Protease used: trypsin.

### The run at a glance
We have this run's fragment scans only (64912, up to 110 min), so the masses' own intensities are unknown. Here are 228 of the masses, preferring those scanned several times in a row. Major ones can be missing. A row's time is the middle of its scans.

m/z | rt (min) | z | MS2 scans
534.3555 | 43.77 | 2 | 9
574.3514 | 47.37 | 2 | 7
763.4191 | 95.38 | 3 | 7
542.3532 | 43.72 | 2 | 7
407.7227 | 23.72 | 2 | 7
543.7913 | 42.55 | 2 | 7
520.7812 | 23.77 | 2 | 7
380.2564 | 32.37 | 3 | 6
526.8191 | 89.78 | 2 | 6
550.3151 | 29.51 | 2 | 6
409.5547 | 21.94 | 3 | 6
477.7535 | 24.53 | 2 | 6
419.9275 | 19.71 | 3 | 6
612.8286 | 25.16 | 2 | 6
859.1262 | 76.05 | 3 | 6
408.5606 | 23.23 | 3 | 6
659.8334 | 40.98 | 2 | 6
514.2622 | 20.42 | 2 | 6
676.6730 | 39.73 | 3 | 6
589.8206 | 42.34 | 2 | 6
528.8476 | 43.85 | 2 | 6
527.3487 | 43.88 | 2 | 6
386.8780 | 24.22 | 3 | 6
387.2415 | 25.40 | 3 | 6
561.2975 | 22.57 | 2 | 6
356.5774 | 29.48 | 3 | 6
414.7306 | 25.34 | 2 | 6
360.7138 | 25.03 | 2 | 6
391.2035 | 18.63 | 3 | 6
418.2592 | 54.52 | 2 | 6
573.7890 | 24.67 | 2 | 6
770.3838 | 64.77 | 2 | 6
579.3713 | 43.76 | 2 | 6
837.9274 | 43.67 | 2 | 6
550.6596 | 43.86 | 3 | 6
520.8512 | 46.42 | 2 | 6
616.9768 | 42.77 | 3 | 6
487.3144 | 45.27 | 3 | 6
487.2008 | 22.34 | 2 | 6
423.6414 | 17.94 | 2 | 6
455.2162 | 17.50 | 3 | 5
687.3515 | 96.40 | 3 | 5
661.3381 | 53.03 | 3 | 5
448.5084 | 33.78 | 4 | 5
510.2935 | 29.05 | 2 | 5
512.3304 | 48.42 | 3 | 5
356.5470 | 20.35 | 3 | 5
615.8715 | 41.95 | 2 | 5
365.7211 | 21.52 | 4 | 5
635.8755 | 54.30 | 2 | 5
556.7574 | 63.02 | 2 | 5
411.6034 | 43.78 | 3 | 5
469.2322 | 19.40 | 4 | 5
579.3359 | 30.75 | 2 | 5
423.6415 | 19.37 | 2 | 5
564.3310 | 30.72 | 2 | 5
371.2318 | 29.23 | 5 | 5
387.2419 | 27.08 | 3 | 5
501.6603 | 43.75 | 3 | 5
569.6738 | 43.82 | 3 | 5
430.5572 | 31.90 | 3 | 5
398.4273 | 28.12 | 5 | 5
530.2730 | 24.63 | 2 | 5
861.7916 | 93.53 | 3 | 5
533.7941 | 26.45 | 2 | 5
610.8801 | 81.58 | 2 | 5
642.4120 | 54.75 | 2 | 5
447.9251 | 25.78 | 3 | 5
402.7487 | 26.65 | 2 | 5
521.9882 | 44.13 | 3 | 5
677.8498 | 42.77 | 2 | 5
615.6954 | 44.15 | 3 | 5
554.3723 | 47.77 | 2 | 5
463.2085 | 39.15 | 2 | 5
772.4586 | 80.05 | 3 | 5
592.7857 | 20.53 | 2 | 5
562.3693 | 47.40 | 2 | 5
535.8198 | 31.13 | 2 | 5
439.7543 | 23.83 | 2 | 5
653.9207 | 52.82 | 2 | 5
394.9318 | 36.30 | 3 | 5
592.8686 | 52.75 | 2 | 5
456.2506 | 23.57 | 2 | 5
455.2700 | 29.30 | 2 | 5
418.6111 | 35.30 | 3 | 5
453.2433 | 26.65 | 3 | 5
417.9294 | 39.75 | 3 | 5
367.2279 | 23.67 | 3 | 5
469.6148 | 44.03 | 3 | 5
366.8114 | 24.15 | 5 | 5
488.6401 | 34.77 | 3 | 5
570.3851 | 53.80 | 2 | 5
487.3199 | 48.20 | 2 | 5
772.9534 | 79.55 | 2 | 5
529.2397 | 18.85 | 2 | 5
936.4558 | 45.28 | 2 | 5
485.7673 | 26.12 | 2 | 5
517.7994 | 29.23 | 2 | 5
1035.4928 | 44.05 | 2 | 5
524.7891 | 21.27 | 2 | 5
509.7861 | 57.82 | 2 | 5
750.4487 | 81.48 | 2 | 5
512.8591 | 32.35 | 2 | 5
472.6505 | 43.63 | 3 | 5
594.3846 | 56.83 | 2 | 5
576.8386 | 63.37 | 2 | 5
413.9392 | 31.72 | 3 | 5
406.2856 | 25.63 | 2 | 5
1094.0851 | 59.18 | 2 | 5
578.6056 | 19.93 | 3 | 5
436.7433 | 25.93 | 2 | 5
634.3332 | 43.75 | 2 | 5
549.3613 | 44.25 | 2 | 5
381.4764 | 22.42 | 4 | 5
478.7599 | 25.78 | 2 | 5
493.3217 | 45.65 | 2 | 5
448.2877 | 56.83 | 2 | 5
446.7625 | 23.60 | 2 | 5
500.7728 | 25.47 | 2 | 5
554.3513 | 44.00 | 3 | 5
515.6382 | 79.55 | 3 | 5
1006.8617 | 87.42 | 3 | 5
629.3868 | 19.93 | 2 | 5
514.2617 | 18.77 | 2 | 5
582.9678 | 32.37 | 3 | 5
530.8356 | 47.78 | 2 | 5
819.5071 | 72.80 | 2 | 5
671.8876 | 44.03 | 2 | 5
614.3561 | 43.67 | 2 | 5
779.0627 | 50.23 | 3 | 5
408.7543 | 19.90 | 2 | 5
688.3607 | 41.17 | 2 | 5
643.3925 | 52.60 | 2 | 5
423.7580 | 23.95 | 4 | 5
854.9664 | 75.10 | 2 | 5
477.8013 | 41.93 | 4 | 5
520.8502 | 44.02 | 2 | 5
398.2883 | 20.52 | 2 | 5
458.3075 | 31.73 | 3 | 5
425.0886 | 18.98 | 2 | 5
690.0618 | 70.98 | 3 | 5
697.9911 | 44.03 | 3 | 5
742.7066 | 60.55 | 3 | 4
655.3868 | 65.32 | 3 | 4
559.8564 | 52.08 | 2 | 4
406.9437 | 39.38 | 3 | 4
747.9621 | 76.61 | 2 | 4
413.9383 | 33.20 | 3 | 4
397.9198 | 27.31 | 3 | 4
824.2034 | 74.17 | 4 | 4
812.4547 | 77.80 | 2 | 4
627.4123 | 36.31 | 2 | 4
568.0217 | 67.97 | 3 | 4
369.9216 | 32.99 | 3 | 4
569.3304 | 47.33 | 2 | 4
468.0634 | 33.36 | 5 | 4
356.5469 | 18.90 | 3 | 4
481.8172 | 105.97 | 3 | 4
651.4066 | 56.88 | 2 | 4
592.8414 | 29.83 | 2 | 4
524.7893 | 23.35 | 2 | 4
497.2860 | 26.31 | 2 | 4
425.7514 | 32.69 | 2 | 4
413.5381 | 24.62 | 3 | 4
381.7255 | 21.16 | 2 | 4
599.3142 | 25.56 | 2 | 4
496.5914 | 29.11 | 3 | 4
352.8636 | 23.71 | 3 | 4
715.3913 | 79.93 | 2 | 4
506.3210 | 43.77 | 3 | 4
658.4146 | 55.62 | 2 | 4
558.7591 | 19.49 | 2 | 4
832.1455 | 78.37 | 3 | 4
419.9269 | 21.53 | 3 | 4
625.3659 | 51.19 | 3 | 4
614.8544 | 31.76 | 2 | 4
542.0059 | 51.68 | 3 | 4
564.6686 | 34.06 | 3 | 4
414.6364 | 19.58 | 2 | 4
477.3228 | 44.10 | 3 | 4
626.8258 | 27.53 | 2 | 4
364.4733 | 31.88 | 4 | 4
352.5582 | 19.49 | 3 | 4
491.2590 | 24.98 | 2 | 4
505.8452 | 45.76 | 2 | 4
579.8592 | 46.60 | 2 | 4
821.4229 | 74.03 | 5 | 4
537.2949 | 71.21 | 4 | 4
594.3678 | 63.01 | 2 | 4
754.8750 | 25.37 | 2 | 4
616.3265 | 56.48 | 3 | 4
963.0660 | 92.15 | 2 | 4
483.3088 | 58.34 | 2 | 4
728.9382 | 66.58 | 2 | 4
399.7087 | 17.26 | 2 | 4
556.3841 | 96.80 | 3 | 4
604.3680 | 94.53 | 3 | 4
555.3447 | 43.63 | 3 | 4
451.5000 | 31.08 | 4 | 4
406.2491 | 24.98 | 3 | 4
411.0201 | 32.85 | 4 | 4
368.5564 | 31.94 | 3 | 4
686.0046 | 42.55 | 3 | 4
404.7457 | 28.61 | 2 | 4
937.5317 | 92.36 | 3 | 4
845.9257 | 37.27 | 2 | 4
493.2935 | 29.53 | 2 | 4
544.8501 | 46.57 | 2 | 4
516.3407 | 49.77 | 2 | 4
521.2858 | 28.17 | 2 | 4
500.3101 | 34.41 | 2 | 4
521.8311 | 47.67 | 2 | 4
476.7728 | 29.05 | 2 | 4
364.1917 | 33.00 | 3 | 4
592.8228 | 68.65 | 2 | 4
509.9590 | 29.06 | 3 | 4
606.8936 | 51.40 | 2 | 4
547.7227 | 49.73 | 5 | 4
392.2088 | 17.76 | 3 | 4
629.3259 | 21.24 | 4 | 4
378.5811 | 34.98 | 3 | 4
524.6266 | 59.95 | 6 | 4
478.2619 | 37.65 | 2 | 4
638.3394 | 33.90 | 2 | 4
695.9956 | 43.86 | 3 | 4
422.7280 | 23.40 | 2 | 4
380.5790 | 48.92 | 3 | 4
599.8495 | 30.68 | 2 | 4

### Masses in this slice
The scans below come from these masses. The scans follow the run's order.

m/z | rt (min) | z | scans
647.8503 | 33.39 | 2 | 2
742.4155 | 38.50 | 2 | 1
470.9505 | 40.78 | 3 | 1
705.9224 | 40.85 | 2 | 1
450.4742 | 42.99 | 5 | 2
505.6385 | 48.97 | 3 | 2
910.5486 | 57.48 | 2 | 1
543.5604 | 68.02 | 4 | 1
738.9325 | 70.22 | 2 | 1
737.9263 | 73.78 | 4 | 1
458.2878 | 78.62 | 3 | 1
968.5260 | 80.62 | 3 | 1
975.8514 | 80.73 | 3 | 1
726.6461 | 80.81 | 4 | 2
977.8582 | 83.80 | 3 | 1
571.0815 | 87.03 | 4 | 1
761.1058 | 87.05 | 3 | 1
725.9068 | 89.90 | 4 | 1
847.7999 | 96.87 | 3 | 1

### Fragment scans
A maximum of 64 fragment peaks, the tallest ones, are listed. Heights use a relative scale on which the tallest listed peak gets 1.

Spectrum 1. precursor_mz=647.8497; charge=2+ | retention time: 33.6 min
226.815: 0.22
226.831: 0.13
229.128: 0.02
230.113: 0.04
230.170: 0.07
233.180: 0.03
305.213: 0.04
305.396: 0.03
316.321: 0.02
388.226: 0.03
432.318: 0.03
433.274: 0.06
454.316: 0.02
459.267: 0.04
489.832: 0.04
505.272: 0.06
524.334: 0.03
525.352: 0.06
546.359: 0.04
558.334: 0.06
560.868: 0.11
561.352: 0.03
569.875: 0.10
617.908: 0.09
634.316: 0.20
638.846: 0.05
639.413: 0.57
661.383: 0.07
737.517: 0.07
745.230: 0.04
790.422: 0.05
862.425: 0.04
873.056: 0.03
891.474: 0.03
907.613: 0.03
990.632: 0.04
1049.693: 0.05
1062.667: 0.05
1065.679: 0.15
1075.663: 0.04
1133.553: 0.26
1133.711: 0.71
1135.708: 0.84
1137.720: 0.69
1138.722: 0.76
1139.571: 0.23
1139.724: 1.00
Candidates:
* [+304.2071]-QLDQ[+0.9840]TTQR (75%)
* other (25%)
Labelled peaks: [(634.32, "y5"), (661.38, "b3"), (433.27, "b1"), (505.27, "y4"), (638.85, "precursor-H2O++"), (790.42, "b4"), (862.43, "y7"), (305.21, "tag ion"), (546.36, "b2"), (891.47, "b5")]

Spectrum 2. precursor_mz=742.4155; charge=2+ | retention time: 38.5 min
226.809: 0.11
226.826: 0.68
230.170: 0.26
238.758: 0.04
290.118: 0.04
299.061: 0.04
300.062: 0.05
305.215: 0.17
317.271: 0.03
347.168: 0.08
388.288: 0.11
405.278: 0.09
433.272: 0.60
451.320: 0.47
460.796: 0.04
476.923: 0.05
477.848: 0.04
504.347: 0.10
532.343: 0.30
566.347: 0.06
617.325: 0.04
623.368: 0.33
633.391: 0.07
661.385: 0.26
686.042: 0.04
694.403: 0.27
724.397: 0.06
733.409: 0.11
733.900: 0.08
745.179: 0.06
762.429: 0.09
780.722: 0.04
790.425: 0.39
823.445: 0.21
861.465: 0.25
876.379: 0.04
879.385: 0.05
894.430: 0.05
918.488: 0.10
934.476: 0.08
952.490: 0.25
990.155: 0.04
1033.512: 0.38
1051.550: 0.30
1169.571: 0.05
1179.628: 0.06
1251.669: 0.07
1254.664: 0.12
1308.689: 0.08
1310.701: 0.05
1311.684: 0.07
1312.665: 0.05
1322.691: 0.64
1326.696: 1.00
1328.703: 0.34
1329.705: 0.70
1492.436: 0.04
Candidates:
* [+304.2071]-QVEEAGDK[+304.2071] (99%)
Labelled peaks: [(433.27, "b1"), (451.32, "y1"), (790.43, "b4"), (1033.51, "b7"), (623.37, "y3"), (1051.55, "y7"), (532.34, "b2"), (694.40, "y4"), (661.39, "b3"), (952.49, "y6"), (861.47, "b5"), (823.45, "y5"), (305.22, "tag ion"), (733.41, "precursor-H2O++"), (918.49, "b6"), (504.35, "a2"), (762.43, "a4"), (405.28, "a1"), (934.48, "y6-H2O"), (733.90, "precursor-NH3++"), (633.39, "a3"), (566.35, "y2")]

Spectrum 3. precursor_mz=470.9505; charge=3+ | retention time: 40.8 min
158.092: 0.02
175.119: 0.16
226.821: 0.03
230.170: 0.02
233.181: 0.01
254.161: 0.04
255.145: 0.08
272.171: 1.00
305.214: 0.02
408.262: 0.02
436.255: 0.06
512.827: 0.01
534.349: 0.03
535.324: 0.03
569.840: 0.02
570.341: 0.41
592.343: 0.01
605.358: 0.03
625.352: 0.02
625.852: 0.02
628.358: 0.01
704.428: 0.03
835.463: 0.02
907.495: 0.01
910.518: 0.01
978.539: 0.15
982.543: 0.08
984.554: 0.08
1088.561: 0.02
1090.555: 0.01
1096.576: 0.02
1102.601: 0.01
Candidates:
* [+304.2071]-MVGK[+304.2071]DPR (95%)
Labelled peaks: [(272.17, "y2"), (570.34, "b5++"), (175.12, "y1"), (255.15, "y2-NH3"), (436.26, "b1"), (254.16, "y2-H2O"), (535.32, "b2"), (605.36, "GK[+304.2071]D internal"), (704.43, "VGK[+304.2071]D internal"), (305.21, "tag ion"), (408.26, "a1"), (158.09, "y1-NH3"), (512.83, "b4++"), (592.34, "b3")]

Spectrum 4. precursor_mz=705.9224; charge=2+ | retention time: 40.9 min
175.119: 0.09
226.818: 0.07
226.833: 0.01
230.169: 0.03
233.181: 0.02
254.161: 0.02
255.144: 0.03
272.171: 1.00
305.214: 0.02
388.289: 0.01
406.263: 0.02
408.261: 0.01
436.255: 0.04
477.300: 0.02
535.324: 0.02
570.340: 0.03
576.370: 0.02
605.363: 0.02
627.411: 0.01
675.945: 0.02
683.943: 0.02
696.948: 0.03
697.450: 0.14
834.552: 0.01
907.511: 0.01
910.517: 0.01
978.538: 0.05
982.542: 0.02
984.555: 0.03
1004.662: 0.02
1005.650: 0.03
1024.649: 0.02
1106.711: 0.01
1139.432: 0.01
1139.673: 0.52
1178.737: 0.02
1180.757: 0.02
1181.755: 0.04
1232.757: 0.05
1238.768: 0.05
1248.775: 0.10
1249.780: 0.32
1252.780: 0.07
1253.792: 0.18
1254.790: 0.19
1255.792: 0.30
Same neutral mass as scan 3, in a different charge state and at about the same time. Shared peaks include that scan's b1, b2, b5++, y1 and y2.
Candidates:
* [+304.2071]-MVGK[+304.2071]DPR (60%)
* other (40%)
Labelled peaks: [(272.17, "y2"), (1139.67, "b5"), (175.12, "y1"), (436.26, "b1"), (570.34, "b5++"), (255.14, "y2-NH3"), (535.32, "b2"), (1024.65, "b4"), (254.16, "y2-H2O"), (305.21, "tag ion"), (408.26, "a1")]

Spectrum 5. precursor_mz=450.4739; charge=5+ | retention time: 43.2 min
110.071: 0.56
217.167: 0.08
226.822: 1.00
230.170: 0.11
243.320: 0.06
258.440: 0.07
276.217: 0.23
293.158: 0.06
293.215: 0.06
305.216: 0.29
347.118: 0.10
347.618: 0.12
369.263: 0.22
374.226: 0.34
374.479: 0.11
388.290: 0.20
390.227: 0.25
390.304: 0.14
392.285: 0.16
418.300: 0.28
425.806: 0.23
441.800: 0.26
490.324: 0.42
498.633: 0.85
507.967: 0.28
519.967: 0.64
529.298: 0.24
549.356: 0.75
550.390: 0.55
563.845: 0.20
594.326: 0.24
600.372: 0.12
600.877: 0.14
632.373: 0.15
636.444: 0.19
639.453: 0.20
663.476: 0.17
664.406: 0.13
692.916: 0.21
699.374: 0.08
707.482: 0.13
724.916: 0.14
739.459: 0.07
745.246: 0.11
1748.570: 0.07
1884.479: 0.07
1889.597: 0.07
Candidates:
* [+304.2071]-K[+304.2071]LEM[+15.9949]HQGHLVK[+304.2071] (99%)
Labelled peaks: [(110.07, "imm(H)"), (550.39, "y2"), (490.32, "b3++"), (305.22, "tag ion"), (529.30, "b8+++"), (425.81, "b2++"), (369.26, "b1++"), (563.85, "b4++"), (663.48, "y3"), (632.37, "b5++"), (724.92, "b7++")]

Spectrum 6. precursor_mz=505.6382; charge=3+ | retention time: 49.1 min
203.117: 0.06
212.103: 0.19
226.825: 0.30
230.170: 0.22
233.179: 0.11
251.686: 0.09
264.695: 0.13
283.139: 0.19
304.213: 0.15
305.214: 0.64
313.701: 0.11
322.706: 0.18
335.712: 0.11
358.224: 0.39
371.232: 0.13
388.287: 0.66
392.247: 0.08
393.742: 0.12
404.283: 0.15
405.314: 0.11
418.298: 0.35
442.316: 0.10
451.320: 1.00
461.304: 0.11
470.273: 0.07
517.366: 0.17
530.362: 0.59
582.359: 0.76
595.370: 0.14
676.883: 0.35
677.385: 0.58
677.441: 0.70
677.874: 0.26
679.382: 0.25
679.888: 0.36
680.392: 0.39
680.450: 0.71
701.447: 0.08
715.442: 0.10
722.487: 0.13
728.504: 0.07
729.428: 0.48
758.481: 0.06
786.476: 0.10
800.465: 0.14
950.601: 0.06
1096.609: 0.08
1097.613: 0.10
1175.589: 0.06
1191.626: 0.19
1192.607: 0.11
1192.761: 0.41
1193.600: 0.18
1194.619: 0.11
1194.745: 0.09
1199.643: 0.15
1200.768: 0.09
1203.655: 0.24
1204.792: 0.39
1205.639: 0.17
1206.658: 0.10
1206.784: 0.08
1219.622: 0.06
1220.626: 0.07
Candidates:
* K[+304.2071]PNAAFMK[+304.2071] (85%)
* other (15%)
Labelled peaks: [(451.32, "y1"), (582.36, "y2"), (305.21, "tag ion"), (530.36, "b2"), (729.43, "y3"), (358.22, "b4++"), (283.14, "PNA internal"), (322.71, "b3++"), (800.47, "y4"), (393.74, "b5++"), (405.31, "a1"), (313.70, "b3-H2O++"), (786.48, "b5"), (715.44, "b4"), (758.48, "a5")]

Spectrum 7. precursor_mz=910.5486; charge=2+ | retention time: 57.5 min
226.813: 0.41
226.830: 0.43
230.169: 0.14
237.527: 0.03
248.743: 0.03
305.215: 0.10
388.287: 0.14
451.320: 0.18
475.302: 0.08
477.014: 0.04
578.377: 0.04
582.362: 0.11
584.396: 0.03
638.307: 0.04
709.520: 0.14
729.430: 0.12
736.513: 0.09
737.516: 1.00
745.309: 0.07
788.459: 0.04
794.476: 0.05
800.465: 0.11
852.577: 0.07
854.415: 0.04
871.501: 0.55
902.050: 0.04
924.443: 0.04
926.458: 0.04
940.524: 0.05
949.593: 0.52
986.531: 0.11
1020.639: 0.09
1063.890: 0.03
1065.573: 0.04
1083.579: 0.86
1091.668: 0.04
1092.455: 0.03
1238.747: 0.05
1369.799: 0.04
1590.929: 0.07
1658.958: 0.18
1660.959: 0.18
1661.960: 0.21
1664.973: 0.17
Relative to scan 6, this peptide measures about 305.19 Da heavier. Recurring here: that scan's y1, y2, y3 and y4. Shifted by that mass: scan 6's b4 to 1020.64, b5 to 1091.67.
Candidates:
* [+304.2071]-K[+304.2071]PN[+0.9840]AAFMK[+304.2071] (99%)
Labelled peaks: [(737.52, "b1"), (1083.58, "y7"), (871.50, "y5"), (949.59, "b3"), (451.32, "y1"), (709.52, "a1"), (729.43, "y3"), (582.36, "y2"), (986.53, "y6"), (800.47, "y4"), (305.22, "tag ion"), (1020.64, "b4"), (1238.75, "b6"), (902.05, "precursor-NH3++"), (1369.80, "b7"), (1091.67, "b5")]

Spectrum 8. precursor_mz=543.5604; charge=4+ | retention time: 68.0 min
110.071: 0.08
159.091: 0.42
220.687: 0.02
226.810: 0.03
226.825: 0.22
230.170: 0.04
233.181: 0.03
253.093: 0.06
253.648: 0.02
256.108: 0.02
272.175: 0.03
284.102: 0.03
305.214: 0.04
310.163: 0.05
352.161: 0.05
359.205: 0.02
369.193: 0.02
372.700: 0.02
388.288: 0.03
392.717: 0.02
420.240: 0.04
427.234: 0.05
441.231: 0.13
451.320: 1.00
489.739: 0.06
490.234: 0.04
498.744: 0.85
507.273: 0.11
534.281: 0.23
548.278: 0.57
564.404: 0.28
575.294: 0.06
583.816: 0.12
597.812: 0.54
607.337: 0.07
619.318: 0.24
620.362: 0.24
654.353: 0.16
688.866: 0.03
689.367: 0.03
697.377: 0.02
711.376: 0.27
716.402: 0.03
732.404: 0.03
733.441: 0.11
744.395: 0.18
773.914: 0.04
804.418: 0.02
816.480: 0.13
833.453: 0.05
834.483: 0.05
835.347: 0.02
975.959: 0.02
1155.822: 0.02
Candidates:
* [+304.2071]-TSNHHDVVLNWLK[+304.2071] (99%)
Labelled peaks: [(451.32, "y1"), (498.74, "b6++"), (548.28, "b7++"), (597.81, "b8++"), (159.09, "imm(W)"), (564.40, "y2"), (711.38, "b10++"), (744.40, "b4"), (654.35, "b9++"), (441.23, "b5++"), (110.07, "imm(H)"), (607.34, "b3"), (253.09, "HD internal"), (489.74, "b6-H2O++"), (352.16, "HDV internal"), (305.21, "tag ion"), (490.23, "b6-NH3++"), (716.40, "a4"), (804.42, "b11++"), (372.70, "b4++")]

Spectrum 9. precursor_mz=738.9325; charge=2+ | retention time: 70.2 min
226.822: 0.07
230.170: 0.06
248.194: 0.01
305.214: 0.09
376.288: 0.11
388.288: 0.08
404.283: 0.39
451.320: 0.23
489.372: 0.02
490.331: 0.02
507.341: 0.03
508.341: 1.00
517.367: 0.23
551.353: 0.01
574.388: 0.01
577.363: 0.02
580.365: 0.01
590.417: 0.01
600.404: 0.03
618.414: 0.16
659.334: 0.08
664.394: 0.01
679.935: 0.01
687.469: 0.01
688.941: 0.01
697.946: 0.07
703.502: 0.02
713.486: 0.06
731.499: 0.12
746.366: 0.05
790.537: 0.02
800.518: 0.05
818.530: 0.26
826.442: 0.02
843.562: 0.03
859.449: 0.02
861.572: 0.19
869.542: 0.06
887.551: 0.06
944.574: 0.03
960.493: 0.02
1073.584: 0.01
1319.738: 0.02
Candidates:
* [+304.2071]-VLTLSC[+47.9847]GK[+304.2071] (90%)
Labelled peaks: [(508.34, "y2"), (404.28, "b1"), (818.53, "b5"), (451.32, "y1"), (517.37, "b2"), (618.41, "b3"), (731.50, "b4"), (376.29, "a1"), (305.21, "tag ion"), (659.33, "y3"), (713.49, "b4-H2O"), (800.52, "b5-H2O"), (746.37, "y4"), (600.40, "b3-H2O"), (960.49, "y6"), (703.50, "a4"), (790.54, "a5"), (490.33, "y2-H2O"), (489.37, "a2"), (859.45, "y5"), (1073.58, "y7"), (590.42, "a3")]

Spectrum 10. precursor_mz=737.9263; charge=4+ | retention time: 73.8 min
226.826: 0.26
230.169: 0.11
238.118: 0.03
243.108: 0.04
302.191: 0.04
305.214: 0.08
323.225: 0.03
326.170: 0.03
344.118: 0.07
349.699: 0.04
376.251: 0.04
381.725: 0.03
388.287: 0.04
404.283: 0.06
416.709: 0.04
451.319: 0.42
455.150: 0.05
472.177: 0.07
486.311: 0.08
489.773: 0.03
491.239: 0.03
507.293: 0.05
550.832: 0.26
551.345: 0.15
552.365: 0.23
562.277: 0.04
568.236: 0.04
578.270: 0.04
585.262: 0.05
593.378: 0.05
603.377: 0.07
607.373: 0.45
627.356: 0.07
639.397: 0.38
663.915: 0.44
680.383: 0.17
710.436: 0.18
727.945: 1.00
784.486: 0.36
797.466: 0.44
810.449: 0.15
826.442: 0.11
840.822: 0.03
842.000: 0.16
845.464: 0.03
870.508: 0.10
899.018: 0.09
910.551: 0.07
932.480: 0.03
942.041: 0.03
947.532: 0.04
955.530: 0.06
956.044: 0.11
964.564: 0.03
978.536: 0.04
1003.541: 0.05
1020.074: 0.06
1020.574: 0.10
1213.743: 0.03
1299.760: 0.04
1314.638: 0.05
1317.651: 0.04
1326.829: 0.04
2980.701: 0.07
Candidates:
* [+304.2071]-AYK[+304.2071]EILQIN[+0.9840]GGNQLSASTK[+304.2071] (99%)
Labelled peaks: [(727.95, "b7++"), (607.37, "b5++"), (797.47, "y5"), (663.92, "b6++"), (451.32, "y1"), (639.40, "y3"), (784.49, "b8++"), (550.83, "b4++"), (552.37, "y2"), (710.44, "y4"), (842.00, "b9++"), (956.04, "b12++"), (870.51, "b10++"), (1020.57, "b13++ 13C"), (899.02, "b11++"), (486.31, "b3++"), (305.21, "tag ion"), (344.12, "N[+0.9840]GGN internal"), (910.55, "y6"), (1020.07, "b13++"), (1326.83, "b6"), (376.25, "b1"), (947.53, "b12-NH3++"), (243.11, "NQ internal"), (1213.74, "b5")]

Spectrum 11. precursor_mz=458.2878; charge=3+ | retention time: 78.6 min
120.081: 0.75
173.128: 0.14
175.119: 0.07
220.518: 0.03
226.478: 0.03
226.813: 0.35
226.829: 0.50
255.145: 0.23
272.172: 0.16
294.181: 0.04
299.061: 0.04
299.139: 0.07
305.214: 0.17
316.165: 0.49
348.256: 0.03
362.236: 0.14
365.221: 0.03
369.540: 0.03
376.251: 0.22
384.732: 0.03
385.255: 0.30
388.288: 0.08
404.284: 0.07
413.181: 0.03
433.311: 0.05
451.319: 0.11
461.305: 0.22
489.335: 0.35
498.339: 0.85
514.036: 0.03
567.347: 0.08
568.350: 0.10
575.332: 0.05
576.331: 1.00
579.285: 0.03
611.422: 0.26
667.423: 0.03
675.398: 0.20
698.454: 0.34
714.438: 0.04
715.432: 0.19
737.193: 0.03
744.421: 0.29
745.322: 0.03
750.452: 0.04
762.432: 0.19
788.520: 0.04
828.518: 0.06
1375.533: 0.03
Candidates:
* [+304.2071]-GVDVSIILPR (99%)
Labelled peaks: [(576.33, "b3"), (498.34, "y4"), (698.45, "y6"), (385.26, "y3"), (744.42, "b5-H2O"), (611.42, "y5"), (255.15, "y2-NH3"), (461.31, "b2"), (675.40, "b4"), (762.43, "b5"), (305.21, "tag ion"), (272.17, "y2"), (362.24, "b1"), (175.12, "y1"), (433.31, "a2")]

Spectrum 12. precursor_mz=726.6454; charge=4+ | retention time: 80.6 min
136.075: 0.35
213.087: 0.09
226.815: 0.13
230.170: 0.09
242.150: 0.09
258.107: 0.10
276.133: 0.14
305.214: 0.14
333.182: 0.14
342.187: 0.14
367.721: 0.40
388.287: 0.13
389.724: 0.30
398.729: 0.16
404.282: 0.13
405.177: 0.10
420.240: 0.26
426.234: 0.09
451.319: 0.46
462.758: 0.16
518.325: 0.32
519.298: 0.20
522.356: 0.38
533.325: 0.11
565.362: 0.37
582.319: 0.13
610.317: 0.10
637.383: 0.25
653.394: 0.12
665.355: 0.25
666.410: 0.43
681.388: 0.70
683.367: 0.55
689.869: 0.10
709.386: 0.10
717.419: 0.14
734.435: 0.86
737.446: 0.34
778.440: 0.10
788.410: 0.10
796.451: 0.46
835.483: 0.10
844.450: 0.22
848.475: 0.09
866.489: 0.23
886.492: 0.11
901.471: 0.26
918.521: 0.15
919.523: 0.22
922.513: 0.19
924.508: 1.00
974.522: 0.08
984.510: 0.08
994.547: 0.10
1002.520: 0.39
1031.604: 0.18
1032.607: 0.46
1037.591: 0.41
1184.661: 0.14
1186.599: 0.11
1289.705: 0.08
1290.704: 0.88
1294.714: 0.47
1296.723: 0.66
Candidates:
* [+304.2071]-VNYYGTPSPLSQVASISTPDAK[+304.2071] (99%)
Labelled peaks: [(734.44, "y4"), (681.39, "b3"), (451.32, "y1"), (367.72, "y4++"), (1002.52, "b6"), (522.36, "y2"), (136.08, "imm(Y)"), (518.33, "b2"), (901.47, "b5"), (637.38, "y3"), (844.45, "b4"), (922.51, "y6"), (305.21, "tag ion"), (404.28, "b1"), (653.39, "a3"), (1186.60, "b8"), (610.32, "PSPLSQ internal"), (835.48, "y5"), (426.23, "PLSQ internal"), (974.52, "a6"), (984.51, "b6-H2O")]
Probably mixed in: [+304.2071]-NYTIQIFQEATNK[+304.2071], 3+, precursor 726.74. Ions: y2 565.36, b2 582.32, y3 666.41, b3 683.37, y4 737.45, b4 796.45, y5 866.49, b5 924.51, y6 994.55, b6 1037.59, b7 1184.66

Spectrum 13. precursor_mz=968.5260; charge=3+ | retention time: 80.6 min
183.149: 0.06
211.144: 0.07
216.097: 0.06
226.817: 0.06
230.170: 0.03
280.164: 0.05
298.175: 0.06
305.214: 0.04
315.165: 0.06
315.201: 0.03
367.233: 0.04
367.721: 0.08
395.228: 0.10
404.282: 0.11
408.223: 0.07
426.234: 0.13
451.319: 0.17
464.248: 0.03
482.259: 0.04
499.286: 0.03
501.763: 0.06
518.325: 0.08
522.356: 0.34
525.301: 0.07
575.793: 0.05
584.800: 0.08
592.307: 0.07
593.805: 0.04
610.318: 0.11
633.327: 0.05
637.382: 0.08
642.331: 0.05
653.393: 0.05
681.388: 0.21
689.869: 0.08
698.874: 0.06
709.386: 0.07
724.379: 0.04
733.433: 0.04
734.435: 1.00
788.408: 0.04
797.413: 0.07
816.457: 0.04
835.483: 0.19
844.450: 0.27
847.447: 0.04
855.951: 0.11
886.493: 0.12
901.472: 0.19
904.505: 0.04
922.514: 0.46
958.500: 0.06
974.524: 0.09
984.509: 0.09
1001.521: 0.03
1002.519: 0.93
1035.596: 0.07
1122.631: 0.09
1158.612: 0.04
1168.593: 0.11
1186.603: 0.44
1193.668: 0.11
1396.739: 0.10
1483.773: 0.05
Same neutral mass as scan 12, at another charge and at about the same time. The peaks in common include scan 12's b8, y1, y2, y3, y4, y4++, y5 and y6.
Candidates:
* [+304.2071]-VNYYGTPSPLSQVASISTPDAK[+304.2071] (99%)
Labelled peaks: [(734.44, "y4"), (1002.52, "b6"), (922.51, "y6"), (1186.60, "b8"), (522.36, "y2"), (844.45, "b4"), (681.39, "b3"), (835.48, "y5"), (901.47, "b5"), (451.32, "y1"), (426.23, "PLSQ internal"), (610.32, "PSPLSQ internal"), (1168.59, "b8-H2O"), (404.28, "b1"), (1193.67, "y9"), (395.23, "PSPL internal"), (1396.74, "b10"), (984.51, "b6-H2O"), (1122.63, "y8"), (974.52, "a6"), (518.33, "b2"), (637.38, "y3"), (367.72, "y4++"), (525.30, "PLSQV internal"), (211.14, "PL internal"), (1035.60, "y7"), (216.10, "SQ internal"), (298.18, "SPL internal"), (183.15, "PL-CO internal"), (315.17, "SQV internal"), (280.16, "SPL-H2O internal"), (1483.77, "b11"), (653.39, "a3"), (305.21, "tag ion"), (482.26, "PSPLS internal"), (816.46, "a4"), (1158.61, "a8"), (904.51, "y6-H2O")]

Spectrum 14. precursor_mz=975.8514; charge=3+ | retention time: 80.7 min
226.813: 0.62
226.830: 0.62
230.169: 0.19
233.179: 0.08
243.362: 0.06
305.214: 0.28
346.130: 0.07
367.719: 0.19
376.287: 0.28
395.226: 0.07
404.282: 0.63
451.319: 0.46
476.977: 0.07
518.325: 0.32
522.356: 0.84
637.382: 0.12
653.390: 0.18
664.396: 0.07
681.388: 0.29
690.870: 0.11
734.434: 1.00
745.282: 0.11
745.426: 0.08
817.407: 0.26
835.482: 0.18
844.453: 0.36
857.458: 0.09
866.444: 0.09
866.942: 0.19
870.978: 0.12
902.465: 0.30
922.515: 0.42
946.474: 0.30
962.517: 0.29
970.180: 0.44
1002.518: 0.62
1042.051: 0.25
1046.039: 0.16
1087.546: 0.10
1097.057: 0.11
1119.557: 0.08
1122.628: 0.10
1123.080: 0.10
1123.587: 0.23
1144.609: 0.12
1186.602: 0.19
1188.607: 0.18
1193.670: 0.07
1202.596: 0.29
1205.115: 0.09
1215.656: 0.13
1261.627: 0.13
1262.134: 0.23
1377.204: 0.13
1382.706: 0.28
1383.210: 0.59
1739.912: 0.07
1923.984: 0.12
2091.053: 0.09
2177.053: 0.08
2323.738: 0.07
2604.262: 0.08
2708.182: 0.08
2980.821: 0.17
Candidates: no confident match

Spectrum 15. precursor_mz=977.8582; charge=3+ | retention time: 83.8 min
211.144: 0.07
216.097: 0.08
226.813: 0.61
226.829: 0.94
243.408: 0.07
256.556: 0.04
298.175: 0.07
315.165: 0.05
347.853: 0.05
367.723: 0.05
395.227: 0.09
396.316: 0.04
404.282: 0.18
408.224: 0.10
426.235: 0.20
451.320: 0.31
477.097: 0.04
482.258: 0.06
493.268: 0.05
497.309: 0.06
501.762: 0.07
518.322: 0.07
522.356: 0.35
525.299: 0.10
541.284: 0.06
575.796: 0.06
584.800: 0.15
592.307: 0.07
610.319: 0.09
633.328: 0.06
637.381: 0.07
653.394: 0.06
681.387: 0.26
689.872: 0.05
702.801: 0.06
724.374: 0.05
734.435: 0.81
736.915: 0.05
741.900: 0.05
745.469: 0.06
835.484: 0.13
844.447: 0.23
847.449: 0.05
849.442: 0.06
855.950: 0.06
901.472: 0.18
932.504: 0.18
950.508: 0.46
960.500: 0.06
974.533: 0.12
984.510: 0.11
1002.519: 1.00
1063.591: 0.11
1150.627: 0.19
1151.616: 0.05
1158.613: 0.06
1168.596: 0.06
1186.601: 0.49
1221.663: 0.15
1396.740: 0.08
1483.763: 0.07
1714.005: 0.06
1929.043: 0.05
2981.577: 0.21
Compared with scan 13, this peptide measures about 28.00 Da heavier. Shared peaks include scan 13's b10, b11, y1, y2, y3, y4, y4++ and y5. Moved by the same mass: scan 13's y6 to 950.51, y7 to 1063.59, y8 to 1150.63, y9 to 1221.66.
Candidates:
* [+304.2071]-VNYYGTPSPLSQVASIS[+27.9949]TPDAK[+304.2071] (90%)
Labelled peaks: [(1002.52, "b6"), (734.44, "y4"), (1186.60, "b8"), (950.51, "y6"), (522.36, "y2"), (451.32, "y1"), (681.39, "b3"), (844.45, "b4"), (426.24, "PLSQ internal"), (1150.63, "y8"), (404.28, "b1"), (932.50, "y6-H2O"), (901.47, "b5"), (1221.66, "y9"), (835.48, "y5"), (984.51, "b6-H2O"), (1063.59, "y7"), (525.30, "PLSQV internal"), (395.23, "PSPL internal"), (610.32, "PSPLSQ internal"), (1396.74, "b10"), (216.10, "SQ internal"), (518.32, "b2"), (637.38, "y3"), (1483.76, "b11"), (211.14, "PL internal"), (298.18, "SPL internal"), (1168.60, "b8-H2O"), (482.26, "PSPLS internal"), (1158.61, "a8"), (653.39, "a3"), (367.72, "y4++"), (315.17, "SQV internal")]

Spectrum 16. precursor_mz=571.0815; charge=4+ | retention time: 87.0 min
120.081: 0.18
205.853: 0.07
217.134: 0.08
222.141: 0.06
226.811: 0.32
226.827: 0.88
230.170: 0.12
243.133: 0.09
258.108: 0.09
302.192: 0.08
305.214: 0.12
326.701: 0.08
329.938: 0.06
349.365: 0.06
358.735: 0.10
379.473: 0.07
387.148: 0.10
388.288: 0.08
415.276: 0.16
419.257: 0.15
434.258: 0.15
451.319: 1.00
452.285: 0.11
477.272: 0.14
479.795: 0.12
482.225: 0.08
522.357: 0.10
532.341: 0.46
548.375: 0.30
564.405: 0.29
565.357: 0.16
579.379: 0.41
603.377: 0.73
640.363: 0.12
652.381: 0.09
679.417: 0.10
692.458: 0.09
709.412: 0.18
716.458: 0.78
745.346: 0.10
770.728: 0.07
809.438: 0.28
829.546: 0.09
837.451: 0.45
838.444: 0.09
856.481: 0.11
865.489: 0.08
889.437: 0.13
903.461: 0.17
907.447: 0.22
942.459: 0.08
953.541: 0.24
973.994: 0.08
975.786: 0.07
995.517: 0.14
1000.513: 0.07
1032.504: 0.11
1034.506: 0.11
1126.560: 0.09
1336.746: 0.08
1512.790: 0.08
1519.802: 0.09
Candidates:
* [+304.2071]-NIALIEAADLPFGSNK[+304.2071] (99%)
Labelled peaks: [(451.32, "y1"), (716.46, "b4"), (603.38, "b3"), (532.34, "b2"), (953.54, "y6"), (709.41, "y4"), (120.08, "imm(F)"), (565.36, "y2"), (419.26, "b1"), (477.27, "y6++"), (305.21, "tag ion"), (856.48, "y5"), (387.15, "EAAD internal"), (829.55, "b5"), (258.11, "AAD internal"), (326.70, "y3++")]

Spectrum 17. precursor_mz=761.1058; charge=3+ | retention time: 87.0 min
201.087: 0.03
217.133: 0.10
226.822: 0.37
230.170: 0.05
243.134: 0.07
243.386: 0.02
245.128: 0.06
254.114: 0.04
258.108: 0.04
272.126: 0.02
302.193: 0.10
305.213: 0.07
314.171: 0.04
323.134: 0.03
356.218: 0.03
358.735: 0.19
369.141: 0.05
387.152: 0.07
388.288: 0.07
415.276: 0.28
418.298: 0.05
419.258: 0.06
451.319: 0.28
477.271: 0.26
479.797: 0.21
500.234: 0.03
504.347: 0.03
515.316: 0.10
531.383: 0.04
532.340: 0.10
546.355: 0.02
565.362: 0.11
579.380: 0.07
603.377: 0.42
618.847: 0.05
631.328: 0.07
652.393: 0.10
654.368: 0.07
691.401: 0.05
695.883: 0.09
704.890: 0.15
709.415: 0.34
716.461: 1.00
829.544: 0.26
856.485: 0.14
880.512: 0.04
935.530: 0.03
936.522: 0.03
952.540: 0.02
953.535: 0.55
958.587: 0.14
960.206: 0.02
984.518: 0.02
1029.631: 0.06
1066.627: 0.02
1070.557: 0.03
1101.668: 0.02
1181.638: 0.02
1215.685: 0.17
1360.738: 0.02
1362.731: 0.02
The same neutral mass as scan 16, in a different charge state and at about the same time. Recurring here: scan 16's b4, b5, y1, y2, y4, y5, y6 and y6++.
Candidates:
* [+304.2071]-NIALIEAADLPFGSNK[+304.2071] (99%)
Labelled peaks: [(716.46, "b4"), (953.54, "y6"), (603.38, "b3"), (709.42, "y4"), (451.32, "y1"), (829.54, "b5"), (477.27, "y6++"), (1215.69, "b9"), (958.59, "b6"), (856.49, "y5"), (565.36, "y2"), (532.34, "b2"), (515.32, "b2-NH3"), (652.39, "y3"), (217.13, "PF-CO internal"), (305.21, "tag ion"), (243.13, "IE internal"), (387.15, "EAAD internal"), (419.26, "b1"), (245.13, "PF internal"), (1029.63, "b7"), (691.40, "y4-H2O"), (258.11, "AAD internal"), (314.17, "IEA internal"), (254.11, "EAA-H2O internal"), (201.09, "EA internal"), (356.22, "LIE internal"), (935.53, "y6-H2O"), (504.35, "a2"), (1066.63, "y7"), (272.13, "EAA internal"), (1181.64, "y8")]

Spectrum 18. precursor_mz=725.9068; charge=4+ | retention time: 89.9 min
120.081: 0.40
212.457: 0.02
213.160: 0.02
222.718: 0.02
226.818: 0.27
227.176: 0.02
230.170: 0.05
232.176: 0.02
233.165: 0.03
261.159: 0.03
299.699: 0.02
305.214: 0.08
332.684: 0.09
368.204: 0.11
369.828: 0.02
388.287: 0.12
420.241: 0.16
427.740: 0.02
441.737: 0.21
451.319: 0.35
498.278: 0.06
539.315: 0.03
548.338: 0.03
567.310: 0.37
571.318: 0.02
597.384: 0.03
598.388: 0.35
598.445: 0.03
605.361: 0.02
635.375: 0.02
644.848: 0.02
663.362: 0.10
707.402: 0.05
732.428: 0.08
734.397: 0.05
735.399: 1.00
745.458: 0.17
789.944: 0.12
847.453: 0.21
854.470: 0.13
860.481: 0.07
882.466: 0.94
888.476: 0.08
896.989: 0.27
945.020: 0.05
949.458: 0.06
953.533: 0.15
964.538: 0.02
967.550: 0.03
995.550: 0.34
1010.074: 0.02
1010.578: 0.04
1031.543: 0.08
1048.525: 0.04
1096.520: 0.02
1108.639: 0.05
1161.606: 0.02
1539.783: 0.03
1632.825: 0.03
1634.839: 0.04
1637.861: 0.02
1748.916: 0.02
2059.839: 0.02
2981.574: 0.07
Candidates:
* [+304.2071]-DFPAFIIVDDK[+304.2071]GNDFFK[+304.2071] (99%)
Labelled peaks: [(735.40, "b4"), (882.47, "b5"), (120.08, "imm(F)"), (567.31, "b2"), (598.39, "y2"), (451.32, "y1"), (995.55, "b6"), (896.99, "y10++"), (847.45, "y9++"), (745.46, "y3"), (420.24, "b1"), (953.53, "y11++"), (854.47, "a5"), (789.94, "y8++"), (663.36, "DDK[+304.2071] internal"), (888.48, "y10-NH3++"), (732.43, "y7++"), (1031.54, "y6"), (305.21, "tag ion"), (860.48, "y4"), (1108.64, "b7"), (707.40, "a4"), (945.02, "y11-NH3++"), (1010.58, "y12++ 13C"), (539.32, "a2"), (261.16, "FI internal"), (548.34, "DK[+304.2071] internal"), (967.55, "a6"), (233.17, "FI-CO internal"), (227.18, "II internal"), (299.70, "y2++"), (1010.07, "y12++"), (213.16, "IV internal"), (605.36, "DK[+304.2071]G internal")]

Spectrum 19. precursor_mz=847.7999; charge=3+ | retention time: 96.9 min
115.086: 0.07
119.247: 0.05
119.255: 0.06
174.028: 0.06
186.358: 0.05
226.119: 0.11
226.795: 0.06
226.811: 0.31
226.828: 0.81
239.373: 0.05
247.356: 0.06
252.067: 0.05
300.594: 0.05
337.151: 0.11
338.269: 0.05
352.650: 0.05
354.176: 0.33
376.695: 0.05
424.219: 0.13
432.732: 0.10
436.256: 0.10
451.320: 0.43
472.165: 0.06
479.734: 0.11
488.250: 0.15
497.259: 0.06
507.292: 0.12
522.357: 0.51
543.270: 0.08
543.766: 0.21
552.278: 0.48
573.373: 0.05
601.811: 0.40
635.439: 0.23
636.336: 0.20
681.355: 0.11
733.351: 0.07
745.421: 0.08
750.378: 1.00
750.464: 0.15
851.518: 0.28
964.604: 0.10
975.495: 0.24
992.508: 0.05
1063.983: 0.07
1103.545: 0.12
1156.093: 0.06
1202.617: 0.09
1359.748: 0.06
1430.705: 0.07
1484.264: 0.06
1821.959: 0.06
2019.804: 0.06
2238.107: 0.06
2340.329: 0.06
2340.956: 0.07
Candidates:
* [+304.2071]-MAENPQQVLDFLTDLAK[+304.2071] (99%)
Labelled peaks: [(750.38, "b4"), (522.36, "y2"), (451.32, "y1"), (354.18, "PQQ internal"), (851.52, "y5"), (975.50, "b6"), (635.44, "y3"), (636.34, "b3"), (750.46, "y4"), (1103.55, "b7"), (507.29, "b2"), (681.36, "PQQVLD internal"), (226.12, "PQ internal"), (964.60, "y6"), (436.26, "b1"), (1202.62, "b8"), (733.35, "b4-NH3")]

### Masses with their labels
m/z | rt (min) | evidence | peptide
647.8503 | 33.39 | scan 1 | [+304.2071]-QLDQ[+0.9840]TTQR (uncertain)
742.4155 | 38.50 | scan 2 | [+304.2071]-QVEEAGDK[+304.2071]
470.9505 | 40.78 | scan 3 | [+304.2071]-MVGK[+304.2071]DPR
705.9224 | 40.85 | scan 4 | [+304.2071]-MVGK[+304.2071]DPR (uncertain)
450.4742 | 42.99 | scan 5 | [+304.2071]-K[+304.2071]LEM[+15.9949]HQGHLVK[+304.2071]
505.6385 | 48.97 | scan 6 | K[+304.2071]PNAAFMK[+304.2071]
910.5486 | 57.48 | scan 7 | [+304.2071]-K[+304.2071]PN[+0.9840]AAFMK[+304.2071]
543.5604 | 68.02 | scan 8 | [+304.2071]-TSNHHDVVLNWLK[+304.2071]
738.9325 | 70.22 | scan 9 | [+304.2071]-VLTLSC[+47.9847]GK[+304.2071]
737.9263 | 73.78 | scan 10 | [+304.2071]-AYK[+304.2071]EILQIN[+0.9840]GGNQLSASTK[+304.2071]
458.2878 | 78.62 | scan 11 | [+304.2071]-GVDVSIILPR
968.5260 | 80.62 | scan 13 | [+304.2071]-VNYYGTPSPLSQVASISTPDAK[+304.2071]
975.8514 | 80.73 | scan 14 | unlabelled
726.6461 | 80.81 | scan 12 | [+304.2071]-VNYYGTPSPLSQVASISTPDAK[+304.2071]
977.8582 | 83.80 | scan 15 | [+304.2071]-VNYYGTPSPLSQVASIS[+27.9949]TPDAK[+304.2071]
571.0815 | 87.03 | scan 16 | [+304.2071]-NIALIEAADLPFGSNK[+304.2071]
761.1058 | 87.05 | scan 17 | [+304.2071]-NIALIEAADLPFGSNK[+304.2071]
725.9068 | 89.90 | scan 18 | [+304.2071]-DFPAFIIVDDK[+304.2071]GNDFFK[+304.2071]
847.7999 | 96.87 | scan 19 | [+304.2071]-MAENPQQVLDFLTDLAK[+304.2071]